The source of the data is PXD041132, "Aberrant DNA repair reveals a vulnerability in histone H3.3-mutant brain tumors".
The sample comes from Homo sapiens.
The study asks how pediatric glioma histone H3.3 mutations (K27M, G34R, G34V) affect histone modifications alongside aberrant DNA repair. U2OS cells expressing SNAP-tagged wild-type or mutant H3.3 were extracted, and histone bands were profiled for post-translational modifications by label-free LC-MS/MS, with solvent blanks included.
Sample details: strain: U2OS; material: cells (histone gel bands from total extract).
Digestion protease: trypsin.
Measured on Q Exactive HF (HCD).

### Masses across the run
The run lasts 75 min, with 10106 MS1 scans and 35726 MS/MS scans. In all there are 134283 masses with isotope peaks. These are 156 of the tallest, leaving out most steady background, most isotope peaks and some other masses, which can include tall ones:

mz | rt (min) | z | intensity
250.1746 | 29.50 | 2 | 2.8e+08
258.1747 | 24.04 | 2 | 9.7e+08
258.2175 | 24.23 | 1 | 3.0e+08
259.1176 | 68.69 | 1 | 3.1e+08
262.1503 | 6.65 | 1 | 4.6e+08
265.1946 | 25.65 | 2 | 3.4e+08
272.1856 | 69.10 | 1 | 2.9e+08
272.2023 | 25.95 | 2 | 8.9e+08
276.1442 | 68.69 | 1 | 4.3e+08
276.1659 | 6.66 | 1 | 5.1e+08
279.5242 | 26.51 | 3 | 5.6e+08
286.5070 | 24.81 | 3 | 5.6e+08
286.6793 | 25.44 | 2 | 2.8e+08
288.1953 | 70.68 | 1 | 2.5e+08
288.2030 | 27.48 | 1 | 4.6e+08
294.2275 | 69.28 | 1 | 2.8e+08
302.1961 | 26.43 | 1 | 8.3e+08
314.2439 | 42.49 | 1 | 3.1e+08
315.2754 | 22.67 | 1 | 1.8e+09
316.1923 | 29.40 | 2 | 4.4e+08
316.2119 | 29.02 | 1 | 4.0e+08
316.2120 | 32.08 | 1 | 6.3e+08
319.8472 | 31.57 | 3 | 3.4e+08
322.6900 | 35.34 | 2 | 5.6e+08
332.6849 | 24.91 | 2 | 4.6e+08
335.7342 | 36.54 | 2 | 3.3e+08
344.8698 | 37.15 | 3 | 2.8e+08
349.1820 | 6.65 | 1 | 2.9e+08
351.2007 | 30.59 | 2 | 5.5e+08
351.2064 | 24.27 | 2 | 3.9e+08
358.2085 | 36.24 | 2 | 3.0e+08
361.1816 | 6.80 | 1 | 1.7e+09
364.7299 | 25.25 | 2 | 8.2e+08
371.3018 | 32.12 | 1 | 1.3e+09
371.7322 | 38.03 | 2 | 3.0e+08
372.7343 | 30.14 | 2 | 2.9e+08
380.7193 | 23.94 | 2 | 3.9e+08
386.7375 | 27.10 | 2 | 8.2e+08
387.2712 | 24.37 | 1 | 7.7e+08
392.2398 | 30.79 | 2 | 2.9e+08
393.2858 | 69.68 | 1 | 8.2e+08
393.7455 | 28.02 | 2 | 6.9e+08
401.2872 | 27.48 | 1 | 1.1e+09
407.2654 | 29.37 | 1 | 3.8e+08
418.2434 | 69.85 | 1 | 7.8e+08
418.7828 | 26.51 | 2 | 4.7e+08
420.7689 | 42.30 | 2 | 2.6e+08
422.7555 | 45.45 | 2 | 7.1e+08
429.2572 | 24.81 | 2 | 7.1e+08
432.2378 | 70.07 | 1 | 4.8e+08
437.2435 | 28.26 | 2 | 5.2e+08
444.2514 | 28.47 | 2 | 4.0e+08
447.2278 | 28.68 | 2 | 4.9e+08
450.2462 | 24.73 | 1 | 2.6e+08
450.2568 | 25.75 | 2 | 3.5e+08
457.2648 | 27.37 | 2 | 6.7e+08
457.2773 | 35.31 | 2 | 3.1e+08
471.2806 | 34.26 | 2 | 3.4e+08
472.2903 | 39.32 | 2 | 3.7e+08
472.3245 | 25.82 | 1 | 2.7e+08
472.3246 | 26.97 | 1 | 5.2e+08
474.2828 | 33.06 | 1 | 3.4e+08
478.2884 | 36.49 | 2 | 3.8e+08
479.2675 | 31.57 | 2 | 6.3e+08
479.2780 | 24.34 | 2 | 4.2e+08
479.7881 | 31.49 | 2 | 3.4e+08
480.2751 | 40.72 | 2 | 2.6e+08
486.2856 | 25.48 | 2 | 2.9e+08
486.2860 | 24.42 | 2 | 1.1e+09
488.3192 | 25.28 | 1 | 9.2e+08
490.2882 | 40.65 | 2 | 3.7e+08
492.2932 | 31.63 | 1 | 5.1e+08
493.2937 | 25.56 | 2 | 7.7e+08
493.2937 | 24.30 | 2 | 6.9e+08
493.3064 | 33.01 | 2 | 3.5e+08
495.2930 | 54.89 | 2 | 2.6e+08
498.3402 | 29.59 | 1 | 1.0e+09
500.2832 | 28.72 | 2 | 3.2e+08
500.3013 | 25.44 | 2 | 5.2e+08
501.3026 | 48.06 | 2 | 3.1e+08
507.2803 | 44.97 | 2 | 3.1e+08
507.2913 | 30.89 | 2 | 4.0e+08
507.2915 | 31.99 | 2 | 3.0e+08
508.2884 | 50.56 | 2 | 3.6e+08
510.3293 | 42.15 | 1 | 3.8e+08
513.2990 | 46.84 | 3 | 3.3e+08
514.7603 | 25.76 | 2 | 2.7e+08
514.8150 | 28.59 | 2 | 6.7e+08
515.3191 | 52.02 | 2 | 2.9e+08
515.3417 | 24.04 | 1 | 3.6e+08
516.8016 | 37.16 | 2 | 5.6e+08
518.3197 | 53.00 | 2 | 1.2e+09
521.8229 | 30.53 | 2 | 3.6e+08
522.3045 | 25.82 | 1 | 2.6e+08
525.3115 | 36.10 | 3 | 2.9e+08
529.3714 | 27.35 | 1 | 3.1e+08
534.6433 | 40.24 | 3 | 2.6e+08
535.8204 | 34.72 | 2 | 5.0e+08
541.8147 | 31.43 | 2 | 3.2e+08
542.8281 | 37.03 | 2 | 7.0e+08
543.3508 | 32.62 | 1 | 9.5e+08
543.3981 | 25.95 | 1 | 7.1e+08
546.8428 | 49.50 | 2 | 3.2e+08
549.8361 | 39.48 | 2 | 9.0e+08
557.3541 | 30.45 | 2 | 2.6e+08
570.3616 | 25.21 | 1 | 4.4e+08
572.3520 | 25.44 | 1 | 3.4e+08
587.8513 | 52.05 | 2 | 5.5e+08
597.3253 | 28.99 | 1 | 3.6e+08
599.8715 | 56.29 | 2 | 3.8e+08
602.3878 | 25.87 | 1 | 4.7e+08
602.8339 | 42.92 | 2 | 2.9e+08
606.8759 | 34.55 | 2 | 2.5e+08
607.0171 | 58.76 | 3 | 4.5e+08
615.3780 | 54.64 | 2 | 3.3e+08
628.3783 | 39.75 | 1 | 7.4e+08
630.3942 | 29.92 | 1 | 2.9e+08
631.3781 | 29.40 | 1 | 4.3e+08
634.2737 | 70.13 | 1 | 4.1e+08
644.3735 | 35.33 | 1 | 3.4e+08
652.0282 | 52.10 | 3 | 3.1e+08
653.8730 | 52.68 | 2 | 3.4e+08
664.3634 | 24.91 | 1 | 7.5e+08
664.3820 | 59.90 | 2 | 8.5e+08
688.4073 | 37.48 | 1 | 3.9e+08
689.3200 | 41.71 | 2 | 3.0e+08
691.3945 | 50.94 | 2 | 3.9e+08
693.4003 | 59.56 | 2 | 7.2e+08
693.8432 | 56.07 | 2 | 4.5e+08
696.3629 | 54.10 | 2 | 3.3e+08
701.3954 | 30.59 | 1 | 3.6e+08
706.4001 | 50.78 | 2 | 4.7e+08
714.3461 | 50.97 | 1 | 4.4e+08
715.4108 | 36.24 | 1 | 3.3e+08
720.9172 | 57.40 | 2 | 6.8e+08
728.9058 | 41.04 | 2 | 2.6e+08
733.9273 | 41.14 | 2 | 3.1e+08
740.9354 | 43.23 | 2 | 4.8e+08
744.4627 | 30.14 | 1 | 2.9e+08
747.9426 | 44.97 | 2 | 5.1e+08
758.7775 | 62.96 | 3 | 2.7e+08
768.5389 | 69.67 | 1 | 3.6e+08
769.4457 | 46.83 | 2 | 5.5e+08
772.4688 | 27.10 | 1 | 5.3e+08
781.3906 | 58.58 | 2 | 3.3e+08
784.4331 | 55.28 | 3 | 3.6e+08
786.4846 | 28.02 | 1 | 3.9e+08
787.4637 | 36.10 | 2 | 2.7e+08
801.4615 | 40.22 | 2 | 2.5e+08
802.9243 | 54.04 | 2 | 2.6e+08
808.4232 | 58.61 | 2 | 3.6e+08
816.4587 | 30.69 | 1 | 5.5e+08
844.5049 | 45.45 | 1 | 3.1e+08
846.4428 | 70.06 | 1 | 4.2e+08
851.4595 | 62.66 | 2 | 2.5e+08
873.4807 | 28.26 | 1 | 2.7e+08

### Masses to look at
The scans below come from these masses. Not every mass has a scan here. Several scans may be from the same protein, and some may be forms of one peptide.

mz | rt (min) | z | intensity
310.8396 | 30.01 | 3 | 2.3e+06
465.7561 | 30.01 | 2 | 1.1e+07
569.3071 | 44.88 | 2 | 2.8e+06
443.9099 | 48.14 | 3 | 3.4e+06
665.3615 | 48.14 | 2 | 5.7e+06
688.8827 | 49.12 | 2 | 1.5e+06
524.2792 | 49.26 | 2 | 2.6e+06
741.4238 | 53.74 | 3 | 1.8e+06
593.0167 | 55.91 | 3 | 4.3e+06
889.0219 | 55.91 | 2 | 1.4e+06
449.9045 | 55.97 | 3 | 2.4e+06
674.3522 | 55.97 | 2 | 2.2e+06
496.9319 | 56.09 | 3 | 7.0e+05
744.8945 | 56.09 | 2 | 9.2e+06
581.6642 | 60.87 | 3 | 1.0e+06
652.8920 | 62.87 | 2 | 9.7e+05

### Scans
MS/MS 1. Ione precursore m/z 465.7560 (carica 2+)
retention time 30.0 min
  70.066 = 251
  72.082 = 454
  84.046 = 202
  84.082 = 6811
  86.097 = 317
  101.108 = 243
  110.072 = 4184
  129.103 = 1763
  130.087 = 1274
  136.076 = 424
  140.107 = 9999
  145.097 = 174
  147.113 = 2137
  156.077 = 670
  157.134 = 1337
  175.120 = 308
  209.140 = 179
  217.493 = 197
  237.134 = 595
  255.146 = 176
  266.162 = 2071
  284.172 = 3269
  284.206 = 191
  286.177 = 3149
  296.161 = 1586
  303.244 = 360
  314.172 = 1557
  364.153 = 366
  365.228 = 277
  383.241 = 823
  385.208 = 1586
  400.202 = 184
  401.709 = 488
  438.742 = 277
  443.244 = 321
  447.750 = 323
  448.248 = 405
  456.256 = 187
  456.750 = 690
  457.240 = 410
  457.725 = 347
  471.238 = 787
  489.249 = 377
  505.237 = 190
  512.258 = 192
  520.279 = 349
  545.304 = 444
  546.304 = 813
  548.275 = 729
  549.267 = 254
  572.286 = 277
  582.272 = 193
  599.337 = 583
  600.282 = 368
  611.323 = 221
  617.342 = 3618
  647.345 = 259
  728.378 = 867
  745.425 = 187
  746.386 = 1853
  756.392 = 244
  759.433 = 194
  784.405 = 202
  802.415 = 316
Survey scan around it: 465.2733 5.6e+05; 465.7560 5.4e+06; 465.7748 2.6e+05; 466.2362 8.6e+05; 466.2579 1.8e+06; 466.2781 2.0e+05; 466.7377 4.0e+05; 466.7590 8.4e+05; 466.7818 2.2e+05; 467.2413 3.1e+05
Best hit: K[+56.0262]EAYVHK [high, 85%]; [+56.0262]-KEAYVHK [very low, 5%]
The fragments leave the site open.
Annotated peaks for the first candidate:
ion	m/z
imm. V	72.08
imm. E-H2O	84.05
imm. K-NH3	84.08
imm. K	101.11
imm. H	110.07
y1-H2O	129.10
y1-NH3	130.09
imm. Y	136.08
y1	147.11
a1	157.13
int VH-CO	209.14
int VH	237.13
y2-H2O	266.16
y2	284.17
a2	286.18
b2-H2O	296.16
b2	314.17
int EAY	364.15
y3-H2O	365.23
y3	383.24
b3	385.21
int YVH	400.20
parent-H2O++	456.75
parent-NH3++	457.24
int AYVH	471.24
a4	520.28
y4	546.30
b4	548.28
y5	617.34
b5	647.35
y6-H2O	728.38
y6	746.39
b6	784.41

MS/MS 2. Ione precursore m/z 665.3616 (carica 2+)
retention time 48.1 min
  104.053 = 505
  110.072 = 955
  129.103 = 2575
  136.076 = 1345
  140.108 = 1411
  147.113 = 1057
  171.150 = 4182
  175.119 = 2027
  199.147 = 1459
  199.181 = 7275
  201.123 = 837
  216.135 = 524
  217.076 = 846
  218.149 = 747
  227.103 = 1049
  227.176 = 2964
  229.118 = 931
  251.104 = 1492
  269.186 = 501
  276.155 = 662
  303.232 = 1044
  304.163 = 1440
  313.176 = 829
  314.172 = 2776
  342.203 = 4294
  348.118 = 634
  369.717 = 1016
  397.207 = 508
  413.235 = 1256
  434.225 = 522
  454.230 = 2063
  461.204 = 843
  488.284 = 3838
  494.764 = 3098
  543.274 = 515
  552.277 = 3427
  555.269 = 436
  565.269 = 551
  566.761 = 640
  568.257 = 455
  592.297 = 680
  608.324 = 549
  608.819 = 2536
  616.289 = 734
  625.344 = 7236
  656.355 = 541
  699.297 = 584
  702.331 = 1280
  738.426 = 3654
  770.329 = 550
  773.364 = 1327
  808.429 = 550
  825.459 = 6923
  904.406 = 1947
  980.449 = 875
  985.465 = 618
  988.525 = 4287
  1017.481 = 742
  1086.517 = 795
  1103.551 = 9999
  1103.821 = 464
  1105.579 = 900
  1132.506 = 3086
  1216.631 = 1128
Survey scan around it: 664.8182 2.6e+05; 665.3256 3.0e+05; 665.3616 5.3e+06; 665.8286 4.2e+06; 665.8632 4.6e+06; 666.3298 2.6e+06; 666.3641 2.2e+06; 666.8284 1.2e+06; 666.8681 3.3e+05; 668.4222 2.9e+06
Best hit: LLDYSLHK[+56.0262]ER [high, 90%]
Annotated peaks:
ion	m/z
imm. H	110.07
imm. Y	136.08
y1	175.12
a2	199.18
int SL	201.12
b2	227.18
int LD	229.12
int YS	251.10
y2	304.16
int K[+56.0262]E	314.17
b3	342.20
y5++	369.72
y6++	413.24
y3	488.28
y7++	494.76
y8-H2O++	543.27
y8++	552.28
b5	592.30
y4-NH3	608.32
y9++	608.82
y4	625.34
parent-H2O++	656.36
y5	738.43
y6-NH3	808.43
y6	825.46
y7	988.53
y8-NH3	1086.52
y8	1103.55
y9	1216.63

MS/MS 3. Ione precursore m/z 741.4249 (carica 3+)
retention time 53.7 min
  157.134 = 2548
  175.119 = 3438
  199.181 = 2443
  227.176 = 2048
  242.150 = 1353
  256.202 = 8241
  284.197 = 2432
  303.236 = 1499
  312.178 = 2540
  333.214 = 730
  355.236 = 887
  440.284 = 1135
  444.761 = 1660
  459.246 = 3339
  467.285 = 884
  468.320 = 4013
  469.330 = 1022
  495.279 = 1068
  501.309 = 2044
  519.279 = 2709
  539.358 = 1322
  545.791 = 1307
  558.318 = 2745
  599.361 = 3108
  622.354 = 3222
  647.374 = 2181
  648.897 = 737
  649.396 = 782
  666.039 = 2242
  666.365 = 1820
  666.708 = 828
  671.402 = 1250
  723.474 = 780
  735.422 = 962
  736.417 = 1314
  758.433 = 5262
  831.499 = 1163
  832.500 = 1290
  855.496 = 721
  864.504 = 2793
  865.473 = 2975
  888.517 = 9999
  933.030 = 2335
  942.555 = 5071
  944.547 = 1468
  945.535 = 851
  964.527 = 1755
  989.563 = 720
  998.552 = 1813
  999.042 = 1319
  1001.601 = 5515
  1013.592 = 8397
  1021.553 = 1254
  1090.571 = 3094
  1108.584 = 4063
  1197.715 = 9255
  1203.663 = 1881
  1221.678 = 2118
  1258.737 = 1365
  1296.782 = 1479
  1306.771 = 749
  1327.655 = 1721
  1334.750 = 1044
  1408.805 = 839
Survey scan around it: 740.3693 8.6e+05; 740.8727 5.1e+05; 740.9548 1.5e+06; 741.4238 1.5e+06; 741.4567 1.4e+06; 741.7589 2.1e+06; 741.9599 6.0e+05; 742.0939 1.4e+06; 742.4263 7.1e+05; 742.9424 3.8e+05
Best hit: unassigned

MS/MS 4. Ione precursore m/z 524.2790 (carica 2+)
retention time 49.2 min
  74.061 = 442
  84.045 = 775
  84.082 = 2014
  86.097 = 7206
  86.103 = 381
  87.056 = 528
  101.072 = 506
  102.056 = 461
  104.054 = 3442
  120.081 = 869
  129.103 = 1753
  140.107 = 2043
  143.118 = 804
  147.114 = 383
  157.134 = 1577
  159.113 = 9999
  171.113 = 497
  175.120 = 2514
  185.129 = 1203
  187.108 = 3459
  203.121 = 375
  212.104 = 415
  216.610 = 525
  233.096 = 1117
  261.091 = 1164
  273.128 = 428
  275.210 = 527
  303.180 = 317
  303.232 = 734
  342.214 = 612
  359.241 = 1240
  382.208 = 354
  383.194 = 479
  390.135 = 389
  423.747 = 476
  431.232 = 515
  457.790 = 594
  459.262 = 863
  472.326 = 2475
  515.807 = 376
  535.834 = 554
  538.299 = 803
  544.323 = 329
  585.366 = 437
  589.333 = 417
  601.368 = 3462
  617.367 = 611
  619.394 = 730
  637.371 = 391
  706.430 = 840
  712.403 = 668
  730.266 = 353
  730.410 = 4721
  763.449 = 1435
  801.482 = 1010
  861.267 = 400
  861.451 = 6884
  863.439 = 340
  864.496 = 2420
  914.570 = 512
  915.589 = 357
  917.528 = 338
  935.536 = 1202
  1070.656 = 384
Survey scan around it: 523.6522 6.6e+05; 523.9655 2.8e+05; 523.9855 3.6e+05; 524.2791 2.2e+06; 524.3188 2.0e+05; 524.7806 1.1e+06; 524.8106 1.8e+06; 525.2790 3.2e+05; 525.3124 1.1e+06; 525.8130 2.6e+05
Best hit: SVMEELK[+56.0262]R [high, 90%]
Annotated peaks:
ion	m/z
imm. E-H2O	84.05
imm. L/I	86.10
imm. E	102.06
imm. M	104.05
a2	159.11
y1	175.12
b2	187.11
int ME-CO	233.10
int ME	261.09
y2-NH3	342.21
y2	359.24
int MEE	390.14
y6++	431.23
y3	472.33
y4	601.37
y5-H2O	712.40
y5	730.41
y6	861.45

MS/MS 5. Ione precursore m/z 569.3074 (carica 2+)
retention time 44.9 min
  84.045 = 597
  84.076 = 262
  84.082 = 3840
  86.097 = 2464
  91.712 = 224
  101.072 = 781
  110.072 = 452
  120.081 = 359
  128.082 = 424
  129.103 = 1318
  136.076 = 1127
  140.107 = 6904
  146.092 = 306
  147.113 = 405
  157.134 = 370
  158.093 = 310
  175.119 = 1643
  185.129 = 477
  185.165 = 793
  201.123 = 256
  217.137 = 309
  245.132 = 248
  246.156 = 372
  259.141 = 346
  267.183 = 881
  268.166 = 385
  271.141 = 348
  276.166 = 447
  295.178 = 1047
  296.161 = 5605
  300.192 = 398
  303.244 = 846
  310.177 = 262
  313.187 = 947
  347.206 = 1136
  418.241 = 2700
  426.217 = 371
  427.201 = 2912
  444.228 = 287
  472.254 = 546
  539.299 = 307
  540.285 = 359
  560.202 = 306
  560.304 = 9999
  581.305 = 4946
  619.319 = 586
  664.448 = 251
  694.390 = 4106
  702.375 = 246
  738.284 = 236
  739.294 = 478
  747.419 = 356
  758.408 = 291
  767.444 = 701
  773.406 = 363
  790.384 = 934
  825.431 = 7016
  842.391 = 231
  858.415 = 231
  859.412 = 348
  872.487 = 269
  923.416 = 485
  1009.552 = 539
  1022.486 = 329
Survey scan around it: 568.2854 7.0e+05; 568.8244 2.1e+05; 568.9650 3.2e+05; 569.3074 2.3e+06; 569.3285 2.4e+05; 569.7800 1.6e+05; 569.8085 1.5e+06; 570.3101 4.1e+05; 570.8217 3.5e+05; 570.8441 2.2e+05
Best hit: QK[+56.0262]MLYAATR [high, 90%]
Annotated peaks:
ion	m/z
imm. Q-NH3	84.05
imm. L/I	86.10
a1	101.07
imm. Y	136.08
y1-NH3	158.09
y1	175.12
int ML-CO	217.14
int ML	245.13
y2-NH3	259.14
y2	276.17
b2-H2O	295.18
b2-NH3	296.16
b2	313.19
y3	347.21
y4	418.24
b3-H2O	426.22
b3-NH3	427.20
b3	444.23
b4-H2O	539.30
b4-NH3	540.29
parent-H2O++	560.30
y5	581.31
y6	694.39
b6-H2O	773.41
y7	825.43
y8	1009.55

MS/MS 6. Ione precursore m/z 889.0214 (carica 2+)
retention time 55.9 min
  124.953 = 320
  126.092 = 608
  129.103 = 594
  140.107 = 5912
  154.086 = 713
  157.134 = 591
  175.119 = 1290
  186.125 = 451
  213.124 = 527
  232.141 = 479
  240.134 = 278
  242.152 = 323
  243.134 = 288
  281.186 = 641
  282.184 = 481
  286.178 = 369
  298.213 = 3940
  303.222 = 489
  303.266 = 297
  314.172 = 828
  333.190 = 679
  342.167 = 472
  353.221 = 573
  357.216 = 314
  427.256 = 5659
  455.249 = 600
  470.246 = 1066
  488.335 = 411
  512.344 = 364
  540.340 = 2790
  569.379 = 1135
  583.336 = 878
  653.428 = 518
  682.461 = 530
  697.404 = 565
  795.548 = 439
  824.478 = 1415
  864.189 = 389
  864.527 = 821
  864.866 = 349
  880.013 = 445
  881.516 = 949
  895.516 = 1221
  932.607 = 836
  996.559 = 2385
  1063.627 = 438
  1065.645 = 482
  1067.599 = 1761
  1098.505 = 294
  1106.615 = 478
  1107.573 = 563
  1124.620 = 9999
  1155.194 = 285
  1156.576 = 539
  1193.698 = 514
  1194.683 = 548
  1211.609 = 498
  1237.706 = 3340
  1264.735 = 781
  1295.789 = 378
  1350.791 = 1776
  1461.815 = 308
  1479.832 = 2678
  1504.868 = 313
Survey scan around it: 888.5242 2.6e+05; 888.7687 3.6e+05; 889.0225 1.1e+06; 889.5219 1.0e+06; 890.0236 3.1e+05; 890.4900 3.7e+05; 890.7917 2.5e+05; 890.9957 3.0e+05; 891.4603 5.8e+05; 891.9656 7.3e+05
Best hit: LK[+56.0262]ELIGATAGK[+56.0262]LHTGR [high, 90%]
Annotated peaks:
ion	m/z
y1	175.12
y2	232.14
int GK[+56.0262]	242.15
int EL	243.13
b2-NH3	281.19
int K[+56.0262]E-CO	286.18
b2	298.21
int K[+56.0262]E	314.17
y3	333.19
b3	427.26
y4	470.25
a4	512.34
b4	540.34
y5	583.34
b5	653.43
y7	824.48
b8-H2O	864.53
parent-H2O++	880.01
y8	895.52
y9	996.56
y10	1067.60
y11-H2O	1106.62
y11	1124.62
y12	1237.71
y13	1350.79
y14-H2O	1461.82
y14	1479.83

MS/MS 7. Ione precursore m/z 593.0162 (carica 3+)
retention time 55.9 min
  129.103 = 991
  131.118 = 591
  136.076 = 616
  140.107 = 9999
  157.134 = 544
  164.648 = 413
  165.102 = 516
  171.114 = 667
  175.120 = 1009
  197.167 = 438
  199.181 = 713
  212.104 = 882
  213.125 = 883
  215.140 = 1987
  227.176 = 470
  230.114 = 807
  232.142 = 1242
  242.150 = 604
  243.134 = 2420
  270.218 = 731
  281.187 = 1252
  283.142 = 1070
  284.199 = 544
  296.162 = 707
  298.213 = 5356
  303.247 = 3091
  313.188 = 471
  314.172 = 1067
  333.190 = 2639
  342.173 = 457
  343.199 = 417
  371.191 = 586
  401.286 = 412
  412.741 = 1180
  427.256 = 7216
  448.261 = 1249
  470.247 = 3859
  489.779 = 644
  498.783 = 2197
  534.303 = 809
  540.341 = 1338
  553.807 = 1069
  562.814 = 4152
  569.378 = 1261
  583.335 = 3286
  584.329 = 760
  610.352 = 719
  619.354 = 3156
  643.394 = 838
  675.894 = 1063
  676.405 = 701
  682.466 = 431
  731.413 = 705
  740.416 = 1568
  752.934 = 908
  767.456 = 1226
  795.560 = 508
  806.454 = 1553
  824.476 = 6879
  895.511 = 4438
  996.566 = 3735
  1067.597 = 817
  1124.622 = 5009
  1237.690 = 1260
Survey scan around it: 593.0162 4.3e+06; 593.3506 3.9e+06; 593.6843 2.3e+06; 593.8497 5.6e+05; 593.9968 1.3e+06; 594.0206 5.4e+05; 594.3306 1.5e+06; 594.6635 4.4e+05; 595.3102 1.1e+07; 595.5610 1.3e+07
The same neutral mass as scan 6, in a different charge state and at about the same time. Recurring here: that scan's y4, y5, y7, y8, y9, y10, y11 and y12.
Best hit: LK[+56.0262]ELIGATAGK[+56.0262]LHTGR [high, 90%]
Annotated peaks:
ion	m/z
int IG	171.11
y1	175.12
int LI-CO	199.18
int GAT-H2O	212.10
int EL-CO	215.14
int LI	227.18
int GAT	230.11
y2	232.14
int GK[+56.0262]	242.15
int EL	243.13
a2	270.22
b2-NH3	281.19
int LIG	284.20
int K[+56.0262]E-H2O	296.16
b2	298.21
int AGK[+56.0262]	313.19
int K[+56.0262]E	314.17
y3	333.19
int IGAT	343.20
y7++	412.74
b3	427.26
y8++	448.26
y4	470.25
y9-H2O++	489.78
y9++	498.78
y10++	534.30
b4	540.34
y11-H2O++	553.81
y11++	562.81
y5	583.34
y12-H2O++	610.35
y12++	619.35
y13++	675.89
y14-H2O++	731.41
y14++	740.42
y6	767.46
y7-H2O	806.45
y7	824.48
y8	895.51
y9	996.57
y10	1067.60
y11	1124.62
y12	1237.69

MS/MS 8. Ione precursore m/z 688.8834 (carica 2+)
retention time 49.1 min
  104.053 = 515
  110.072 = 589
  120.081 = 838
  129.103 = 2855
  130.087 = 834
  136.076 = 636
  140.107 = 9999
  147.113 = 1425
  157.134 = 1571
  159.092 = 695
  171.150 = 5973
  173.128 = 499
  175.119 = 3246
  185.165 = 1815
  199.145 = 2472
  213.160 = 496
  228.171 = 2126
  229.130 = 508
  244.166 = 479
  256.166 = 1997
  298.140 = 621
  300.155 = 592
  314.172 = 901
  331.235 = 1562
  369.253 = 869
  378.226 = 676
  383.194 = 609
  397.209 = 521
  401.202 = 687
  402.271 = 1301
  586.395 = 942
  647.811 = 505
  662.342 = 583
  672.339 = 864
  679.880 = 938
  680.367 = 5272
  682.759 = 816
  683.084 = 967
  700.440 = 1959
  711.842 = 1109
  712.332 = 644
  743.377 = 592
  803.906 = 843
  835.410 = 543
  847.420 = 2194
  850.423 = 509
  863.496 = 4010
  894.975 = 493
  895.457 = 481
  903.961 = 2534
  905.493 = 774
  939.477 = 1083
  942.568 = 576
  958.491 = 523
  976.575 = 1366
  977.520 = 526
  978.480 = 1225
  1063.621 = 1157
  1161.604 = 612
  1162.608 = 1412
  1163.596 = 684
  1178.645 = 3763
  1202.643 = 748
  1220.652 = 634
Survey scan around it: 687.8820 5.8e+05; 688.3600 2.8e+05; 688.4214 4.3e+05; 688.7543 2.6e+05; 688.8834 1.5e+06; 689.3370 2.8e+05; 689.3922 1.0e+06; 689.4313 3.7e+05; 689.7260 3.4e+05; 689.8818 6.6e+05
Best hit: not identified

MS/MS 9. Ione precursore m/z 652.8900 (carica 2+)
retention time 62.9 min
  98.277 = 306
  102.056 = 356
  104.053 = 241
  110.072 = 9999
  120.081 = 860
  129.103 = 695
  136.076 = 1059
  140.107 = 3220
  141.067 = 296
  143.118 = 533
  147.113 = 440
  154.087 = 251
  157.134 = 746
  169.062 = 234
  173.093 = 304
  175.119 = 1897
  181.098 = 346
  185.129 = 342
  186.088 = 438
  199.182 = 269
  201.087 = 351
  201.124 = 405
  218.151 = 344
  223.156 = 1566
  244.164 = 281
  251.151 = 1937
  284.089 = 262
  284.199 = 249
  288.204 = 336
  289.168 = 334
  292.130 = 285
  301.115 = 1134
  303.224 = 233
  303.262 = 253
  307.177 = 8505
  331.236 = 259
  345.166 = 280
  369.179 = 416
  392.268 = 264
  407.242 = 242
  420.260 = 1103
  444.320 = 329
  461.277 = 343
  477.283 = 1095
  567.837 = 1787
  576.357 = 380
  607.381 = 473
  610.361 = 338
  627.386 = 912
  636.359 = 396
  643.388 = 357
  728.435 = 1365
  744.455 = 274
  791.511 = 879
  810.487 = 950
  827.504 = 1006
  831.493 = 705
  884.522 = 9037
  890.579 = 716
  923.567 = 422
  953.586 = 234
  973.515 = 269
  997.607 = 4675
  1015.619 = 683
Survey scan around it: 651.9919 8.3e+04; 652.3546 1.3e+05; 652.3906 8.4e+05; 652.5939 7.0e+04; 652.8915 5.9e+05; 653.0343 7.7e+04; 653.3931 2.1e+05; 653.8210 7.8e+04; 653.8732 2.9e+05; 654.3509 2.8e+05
Best hit: ANDLVK[+56.0262]YLLAK via the M+1 peak [low, 40%]
Annotated peaks:
ion	m/z
y1-H2O	129.10
imm. Y	136.08
y1	147.11
b2-NH3	169.06
b2	186.09
y2-NH3	201.12
y2	218.15
b3-NH3	284.09
b3	301.12
y3	331.24
y4	444.32
y5	607.38
parent-H2O++	643.39
y6	791.51
y7	890.58

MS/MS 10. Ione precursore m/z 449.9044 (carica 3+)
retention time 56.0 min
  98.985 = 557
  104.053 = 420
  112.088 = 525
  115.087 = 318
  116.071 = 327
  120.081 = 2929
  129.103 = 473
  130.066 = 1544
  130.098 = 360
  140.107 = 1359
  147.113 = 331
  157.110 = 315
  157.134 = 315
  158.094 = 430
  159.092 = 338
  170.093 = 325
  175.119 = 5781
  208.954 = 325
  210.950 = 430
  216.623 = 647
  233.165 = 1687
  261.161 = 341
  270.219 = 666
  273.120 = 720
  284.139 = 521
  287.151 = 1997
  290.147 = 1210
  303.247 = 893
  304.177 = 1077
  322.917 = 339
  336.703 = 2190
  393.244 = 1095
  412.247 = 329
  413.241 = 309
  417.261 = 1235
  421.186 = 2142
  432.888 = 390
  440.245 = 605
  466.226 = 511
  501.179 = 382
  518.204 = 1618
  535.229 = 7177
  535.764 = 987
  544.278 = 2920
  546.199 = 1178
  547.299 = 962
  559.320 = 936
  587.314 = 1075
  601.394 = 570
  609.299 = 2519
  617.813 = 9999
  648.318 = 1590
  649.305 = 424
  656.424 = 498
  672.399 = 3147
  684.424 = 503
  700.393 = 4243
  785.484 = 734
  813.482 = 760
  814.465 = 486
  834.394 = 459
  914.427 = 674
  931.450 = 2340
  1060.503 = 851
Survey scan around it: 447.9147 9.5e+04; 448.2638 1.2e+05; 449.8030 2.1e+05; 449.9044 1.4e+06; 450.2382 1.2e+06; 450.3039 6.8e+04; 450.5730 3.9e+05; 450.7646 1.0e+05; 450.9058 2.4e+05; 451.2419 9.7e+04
Best hit: LFRPWLNMDR [very high, 99%]
Annotated peaks:
ion	m/z
imm. M	104.05
imm. R-NH3	112.09
imm. F	120.08
y1-H2O	157.11
y1-NH3	158.09
imm. W	159.09
y1	175.12
a2	233.17
b2	261.16
y2-NH3	273.12
int PW	284.14
y2	290.15
int FR	304.18
b3	417.26
y3	421.19
int RPW	440.25
y7++	466.23
y4-NH3	518.20
y4	535.23
y8-NH3++	535.76
y8++	544.28
int FRPW	587.31
y9-NH3++	609.30
y9++	617.81
y5	648.32
a5	672.40
b5	700.39
a6	785.48
b6	813.48
y6	834.39
y7-NH3	914.43
y7	931.45

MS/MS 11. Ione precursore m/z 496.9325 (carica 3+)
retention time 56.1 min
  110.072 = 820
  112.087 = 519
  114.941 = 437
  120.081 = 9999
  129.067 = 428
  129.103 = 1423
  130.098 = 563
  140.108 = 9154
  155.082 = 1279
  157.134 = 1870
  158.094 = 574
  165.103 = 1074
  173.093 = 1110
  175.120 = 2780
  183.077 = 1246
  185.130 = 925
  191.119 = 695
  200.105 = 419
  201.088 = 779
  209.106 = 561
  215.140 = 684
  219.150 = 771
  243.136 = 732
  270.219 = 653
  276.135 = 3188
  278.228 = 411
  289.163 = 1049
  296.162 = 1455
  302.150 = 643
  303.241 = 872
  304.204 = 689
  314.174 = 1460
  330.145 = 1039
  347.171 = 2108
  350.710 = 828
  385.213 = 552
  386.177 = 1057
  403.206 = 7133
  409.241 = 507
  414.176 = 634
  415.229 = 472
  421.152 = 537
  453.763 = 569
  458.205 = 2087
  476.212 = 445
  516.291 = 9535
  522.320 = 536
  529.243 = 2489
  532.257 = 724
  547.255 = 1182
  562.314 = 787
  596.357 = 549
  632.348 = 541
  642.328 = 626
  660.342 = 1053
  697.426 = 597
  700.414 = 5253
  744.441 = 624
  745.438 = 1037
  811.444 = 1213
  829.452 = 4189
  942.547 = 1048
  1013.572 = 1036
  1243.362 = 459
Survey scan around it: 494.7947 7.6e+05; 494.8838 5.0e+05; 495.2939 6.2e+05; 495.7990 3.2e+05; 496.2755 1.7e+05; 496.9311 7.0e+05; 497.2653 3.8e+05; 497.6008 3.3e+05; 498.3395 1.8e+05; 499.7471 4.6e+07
Best hit: EAFQALEK[+56.0262]LNNR [high, 90%]
Annotated peaks:
ion	m/z
imm. R-NH3	112.09
imm. F	120.08
int AL-CO	157.13
y1-NH3	158.09
a2	173.09
y1	175.12
b2-H2O	183.08
int AL	185.13
int QA	200.11
b2	201.09
int LE-CO	215.14
int LE	243.14
int FQ	276.14
y2	289.16
int EK[+56.0262]-H2O	296.16
int EK[+56.0262]	314.17
b3-H2O	330.15
int AFQ	347.17
y5++	350.71
y3-NH3	386.18
y3	403.21
y6++	415.23
b4-H2O	458.21
b4	476.21
y4	516.29
b5-H2O	529.24
b5	547.26
y9-H2O++	562.31
b6-H2O	642.33
b6	660.34
y5	700.41
y6-H2O	811.44
y6	829.45
y7	942.55
y8	1013.57

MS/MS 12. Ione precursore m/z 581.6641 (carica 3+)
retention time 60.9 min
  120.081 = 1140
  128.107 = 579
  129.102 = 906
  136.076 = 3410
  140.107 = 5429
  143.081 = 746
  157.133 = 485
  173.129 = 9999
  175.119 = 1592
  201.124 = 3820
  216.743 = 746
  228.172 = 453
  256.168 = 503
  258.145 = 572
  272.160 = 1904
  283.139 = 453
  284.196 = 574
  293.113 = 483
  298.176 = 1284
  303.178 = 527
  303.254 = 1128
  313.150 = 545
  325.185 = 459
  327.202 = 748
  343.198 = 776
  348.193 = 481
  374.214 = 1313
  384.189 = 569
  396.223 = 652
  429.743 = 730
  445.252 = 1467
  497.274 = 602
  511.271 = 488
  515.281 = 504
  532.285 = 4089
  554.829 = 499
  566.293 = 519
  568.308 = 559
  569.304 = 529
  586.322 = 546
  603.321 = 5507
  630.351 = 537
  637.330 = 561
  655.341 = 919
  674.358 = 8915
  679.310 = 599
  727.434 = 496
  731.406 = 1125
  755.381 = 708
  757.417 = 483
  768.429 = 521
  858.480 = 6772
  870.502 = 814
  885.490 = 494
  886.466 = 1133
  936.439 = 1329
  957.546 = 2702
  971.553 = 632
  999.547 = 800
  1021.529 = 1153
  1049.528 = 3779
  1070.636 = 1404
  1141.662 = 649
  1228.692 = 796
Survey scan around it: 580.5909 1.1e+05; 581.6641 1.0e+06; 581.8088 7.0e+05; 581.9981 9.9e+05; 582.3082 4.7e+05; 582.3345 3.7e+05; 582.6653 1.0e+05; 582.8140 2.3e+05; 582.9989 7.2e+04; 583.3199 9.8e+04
Best hit: SIAAATSALVK[+56.0262]AASAAQR [high, 90%]
Annotated peaks:
ion	m/z
int AA	143.08
a2	173.13
y1	175.12
b2	201.12
int K[+56.0262]A-CO	228.17
int K[+56.0262]A	256.17
b3	272.16
int VK[+56.0262]	284.20
y2	303.18
b4-H2O	325.19
int K[+56.0262]AA	327.20
b4	343.20
y3	374.21
b5-H2O	396.22
y8++	429.74
y4	445.25
b6-H2O	497.27
b6	515.28
y5	532.29
y6	603.32
b8-H2O	655.34
y7	674.36
b9-H2O	768.43
y8	858.48
y9	957.55
y10	1070.64
y11	1141.66
y12	1228.69

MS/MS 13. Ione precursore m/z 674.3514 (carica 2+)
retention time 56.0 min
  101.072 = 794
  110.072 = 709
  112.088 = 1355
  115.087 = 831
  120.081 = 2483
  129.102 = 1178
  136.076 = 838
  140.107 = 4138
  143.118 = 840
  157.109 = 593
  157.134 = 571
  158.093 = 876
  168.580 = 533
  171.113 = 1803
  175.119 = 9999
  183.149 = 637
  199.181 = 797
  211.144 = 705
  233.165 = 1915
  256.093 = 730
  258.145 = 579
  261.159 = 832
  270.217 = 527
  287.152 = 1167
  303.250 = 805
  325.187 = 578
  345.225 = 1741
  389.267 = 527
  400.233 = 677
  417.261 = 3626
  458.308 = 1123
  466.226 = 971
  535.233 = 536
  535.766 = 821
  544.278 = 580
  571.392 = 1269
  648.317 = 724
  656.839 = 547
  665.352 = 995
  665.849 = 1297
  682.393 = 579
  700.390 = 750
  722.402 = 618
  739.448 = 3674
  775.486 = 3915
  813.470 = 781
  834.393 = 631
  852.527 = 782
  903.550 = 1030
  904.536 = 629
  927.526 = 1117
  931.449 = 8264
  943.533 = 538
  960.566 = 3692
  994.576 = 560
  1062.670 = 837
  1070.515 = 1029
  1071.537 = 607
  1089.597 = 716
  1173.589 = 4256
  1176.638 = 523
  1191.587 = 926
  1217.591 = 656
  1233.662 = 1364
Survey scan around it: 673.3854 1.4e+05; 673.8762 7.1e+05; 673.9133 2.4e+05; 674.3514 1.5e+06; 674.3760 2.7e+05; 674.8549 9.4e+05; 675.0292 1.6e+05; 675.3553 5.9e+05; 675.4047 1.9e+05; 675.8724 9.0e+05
The same neutral mass as scan 10, in a different charge state and at about the same time. The peaks in common include that scan's b6, y1, y4, y5, y6, y7, y7++ and y8++.
Best hit: LFRPWLNMDR [very high, 99%]
Annotated peaks:
ion	m/z
imm. R-NH3	112.09
imm. F	120.08
y1-H2O	157.11
y1-NH3	158.09
y1	175.12
a2	233.17
b2	261.16
a3	389.27
b3-NH3	400.23
b3	417.26
y7++	466.23
y4	535.23
y8-NH3++	535.77
y8++	544.28
y5	648.32
parent-H2O++	665.35
parent-NH3++	665.85
b5-H2O	682.39
b5	700.39
b6	813.47
y6	834.39
b7	927.53
y7	931.45
y8-NH3	1070.52
b9	1173.59
y9-NH3	1217.59

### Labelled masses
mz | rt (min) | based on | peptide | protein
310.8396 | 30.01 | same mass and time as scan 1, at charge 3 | K[+56.0262]EAYVHK (site uncertain) | MAGOHB (or a close relative)
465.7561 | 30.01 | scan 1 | K[+56.0262]EAYVHK (site uncertain) | MAGOHB (or a close relative)
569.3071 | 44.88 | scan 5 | QK[+56.0262]MLYAATR | TWF1
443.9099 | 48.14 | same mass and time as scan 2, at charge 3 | LLDYSLHK[+56.0262]ER | CNPY3
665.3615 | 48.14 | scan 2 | LLDYSLHK[+56.0262]ER | CNPY3
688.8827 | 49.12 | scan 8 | unlabelled | -
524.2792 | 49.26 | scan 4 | SVMEELK[+56.0262]R | MAGOHB (or a close relative)
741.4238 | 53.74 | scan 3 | unlabelled | -
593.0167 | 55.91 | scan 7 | LK[+56.0262]ELIGATAGK[+56.0262]LHTGR | ASL
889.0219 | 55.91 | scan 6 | LK[+56.0262]ELIGATAGK[+56.0262]LHTGR | ASL
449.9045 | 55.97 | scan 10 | LFRPWLNMDR | BCAT2
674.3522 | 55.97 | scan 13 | LFRPWLNMDR | BCAT2
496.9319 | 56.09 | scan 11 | EAFQALEK[+56.0262]LNNR | TWF1
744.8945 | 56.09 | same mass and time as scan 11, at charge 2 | EAFQALEK[+56.0262]LNNR | TWF1
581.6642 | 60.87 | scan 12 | SIAAATSALVK[+56.0262]AASAAQR | TLN1
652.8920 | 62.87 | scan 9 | ANDLVK[+56.0262]YLLAK via the M+1 peak (only a guess) | MAGED2, if the peptide is right

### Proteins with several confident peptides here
- Scans 1 and 4: 2 peptides of Protein mago nashi homolog 2 (MAGOHB, Q96A72). These scans cover residues 50-64 of its 148 residues. Each could also come from a close relative.
- Scans 5 and 11: 2 peptides of Twinfilin-1 (TWF1, Q12792). These scans cover residues 97-105 and 185-196 of its 350 residues.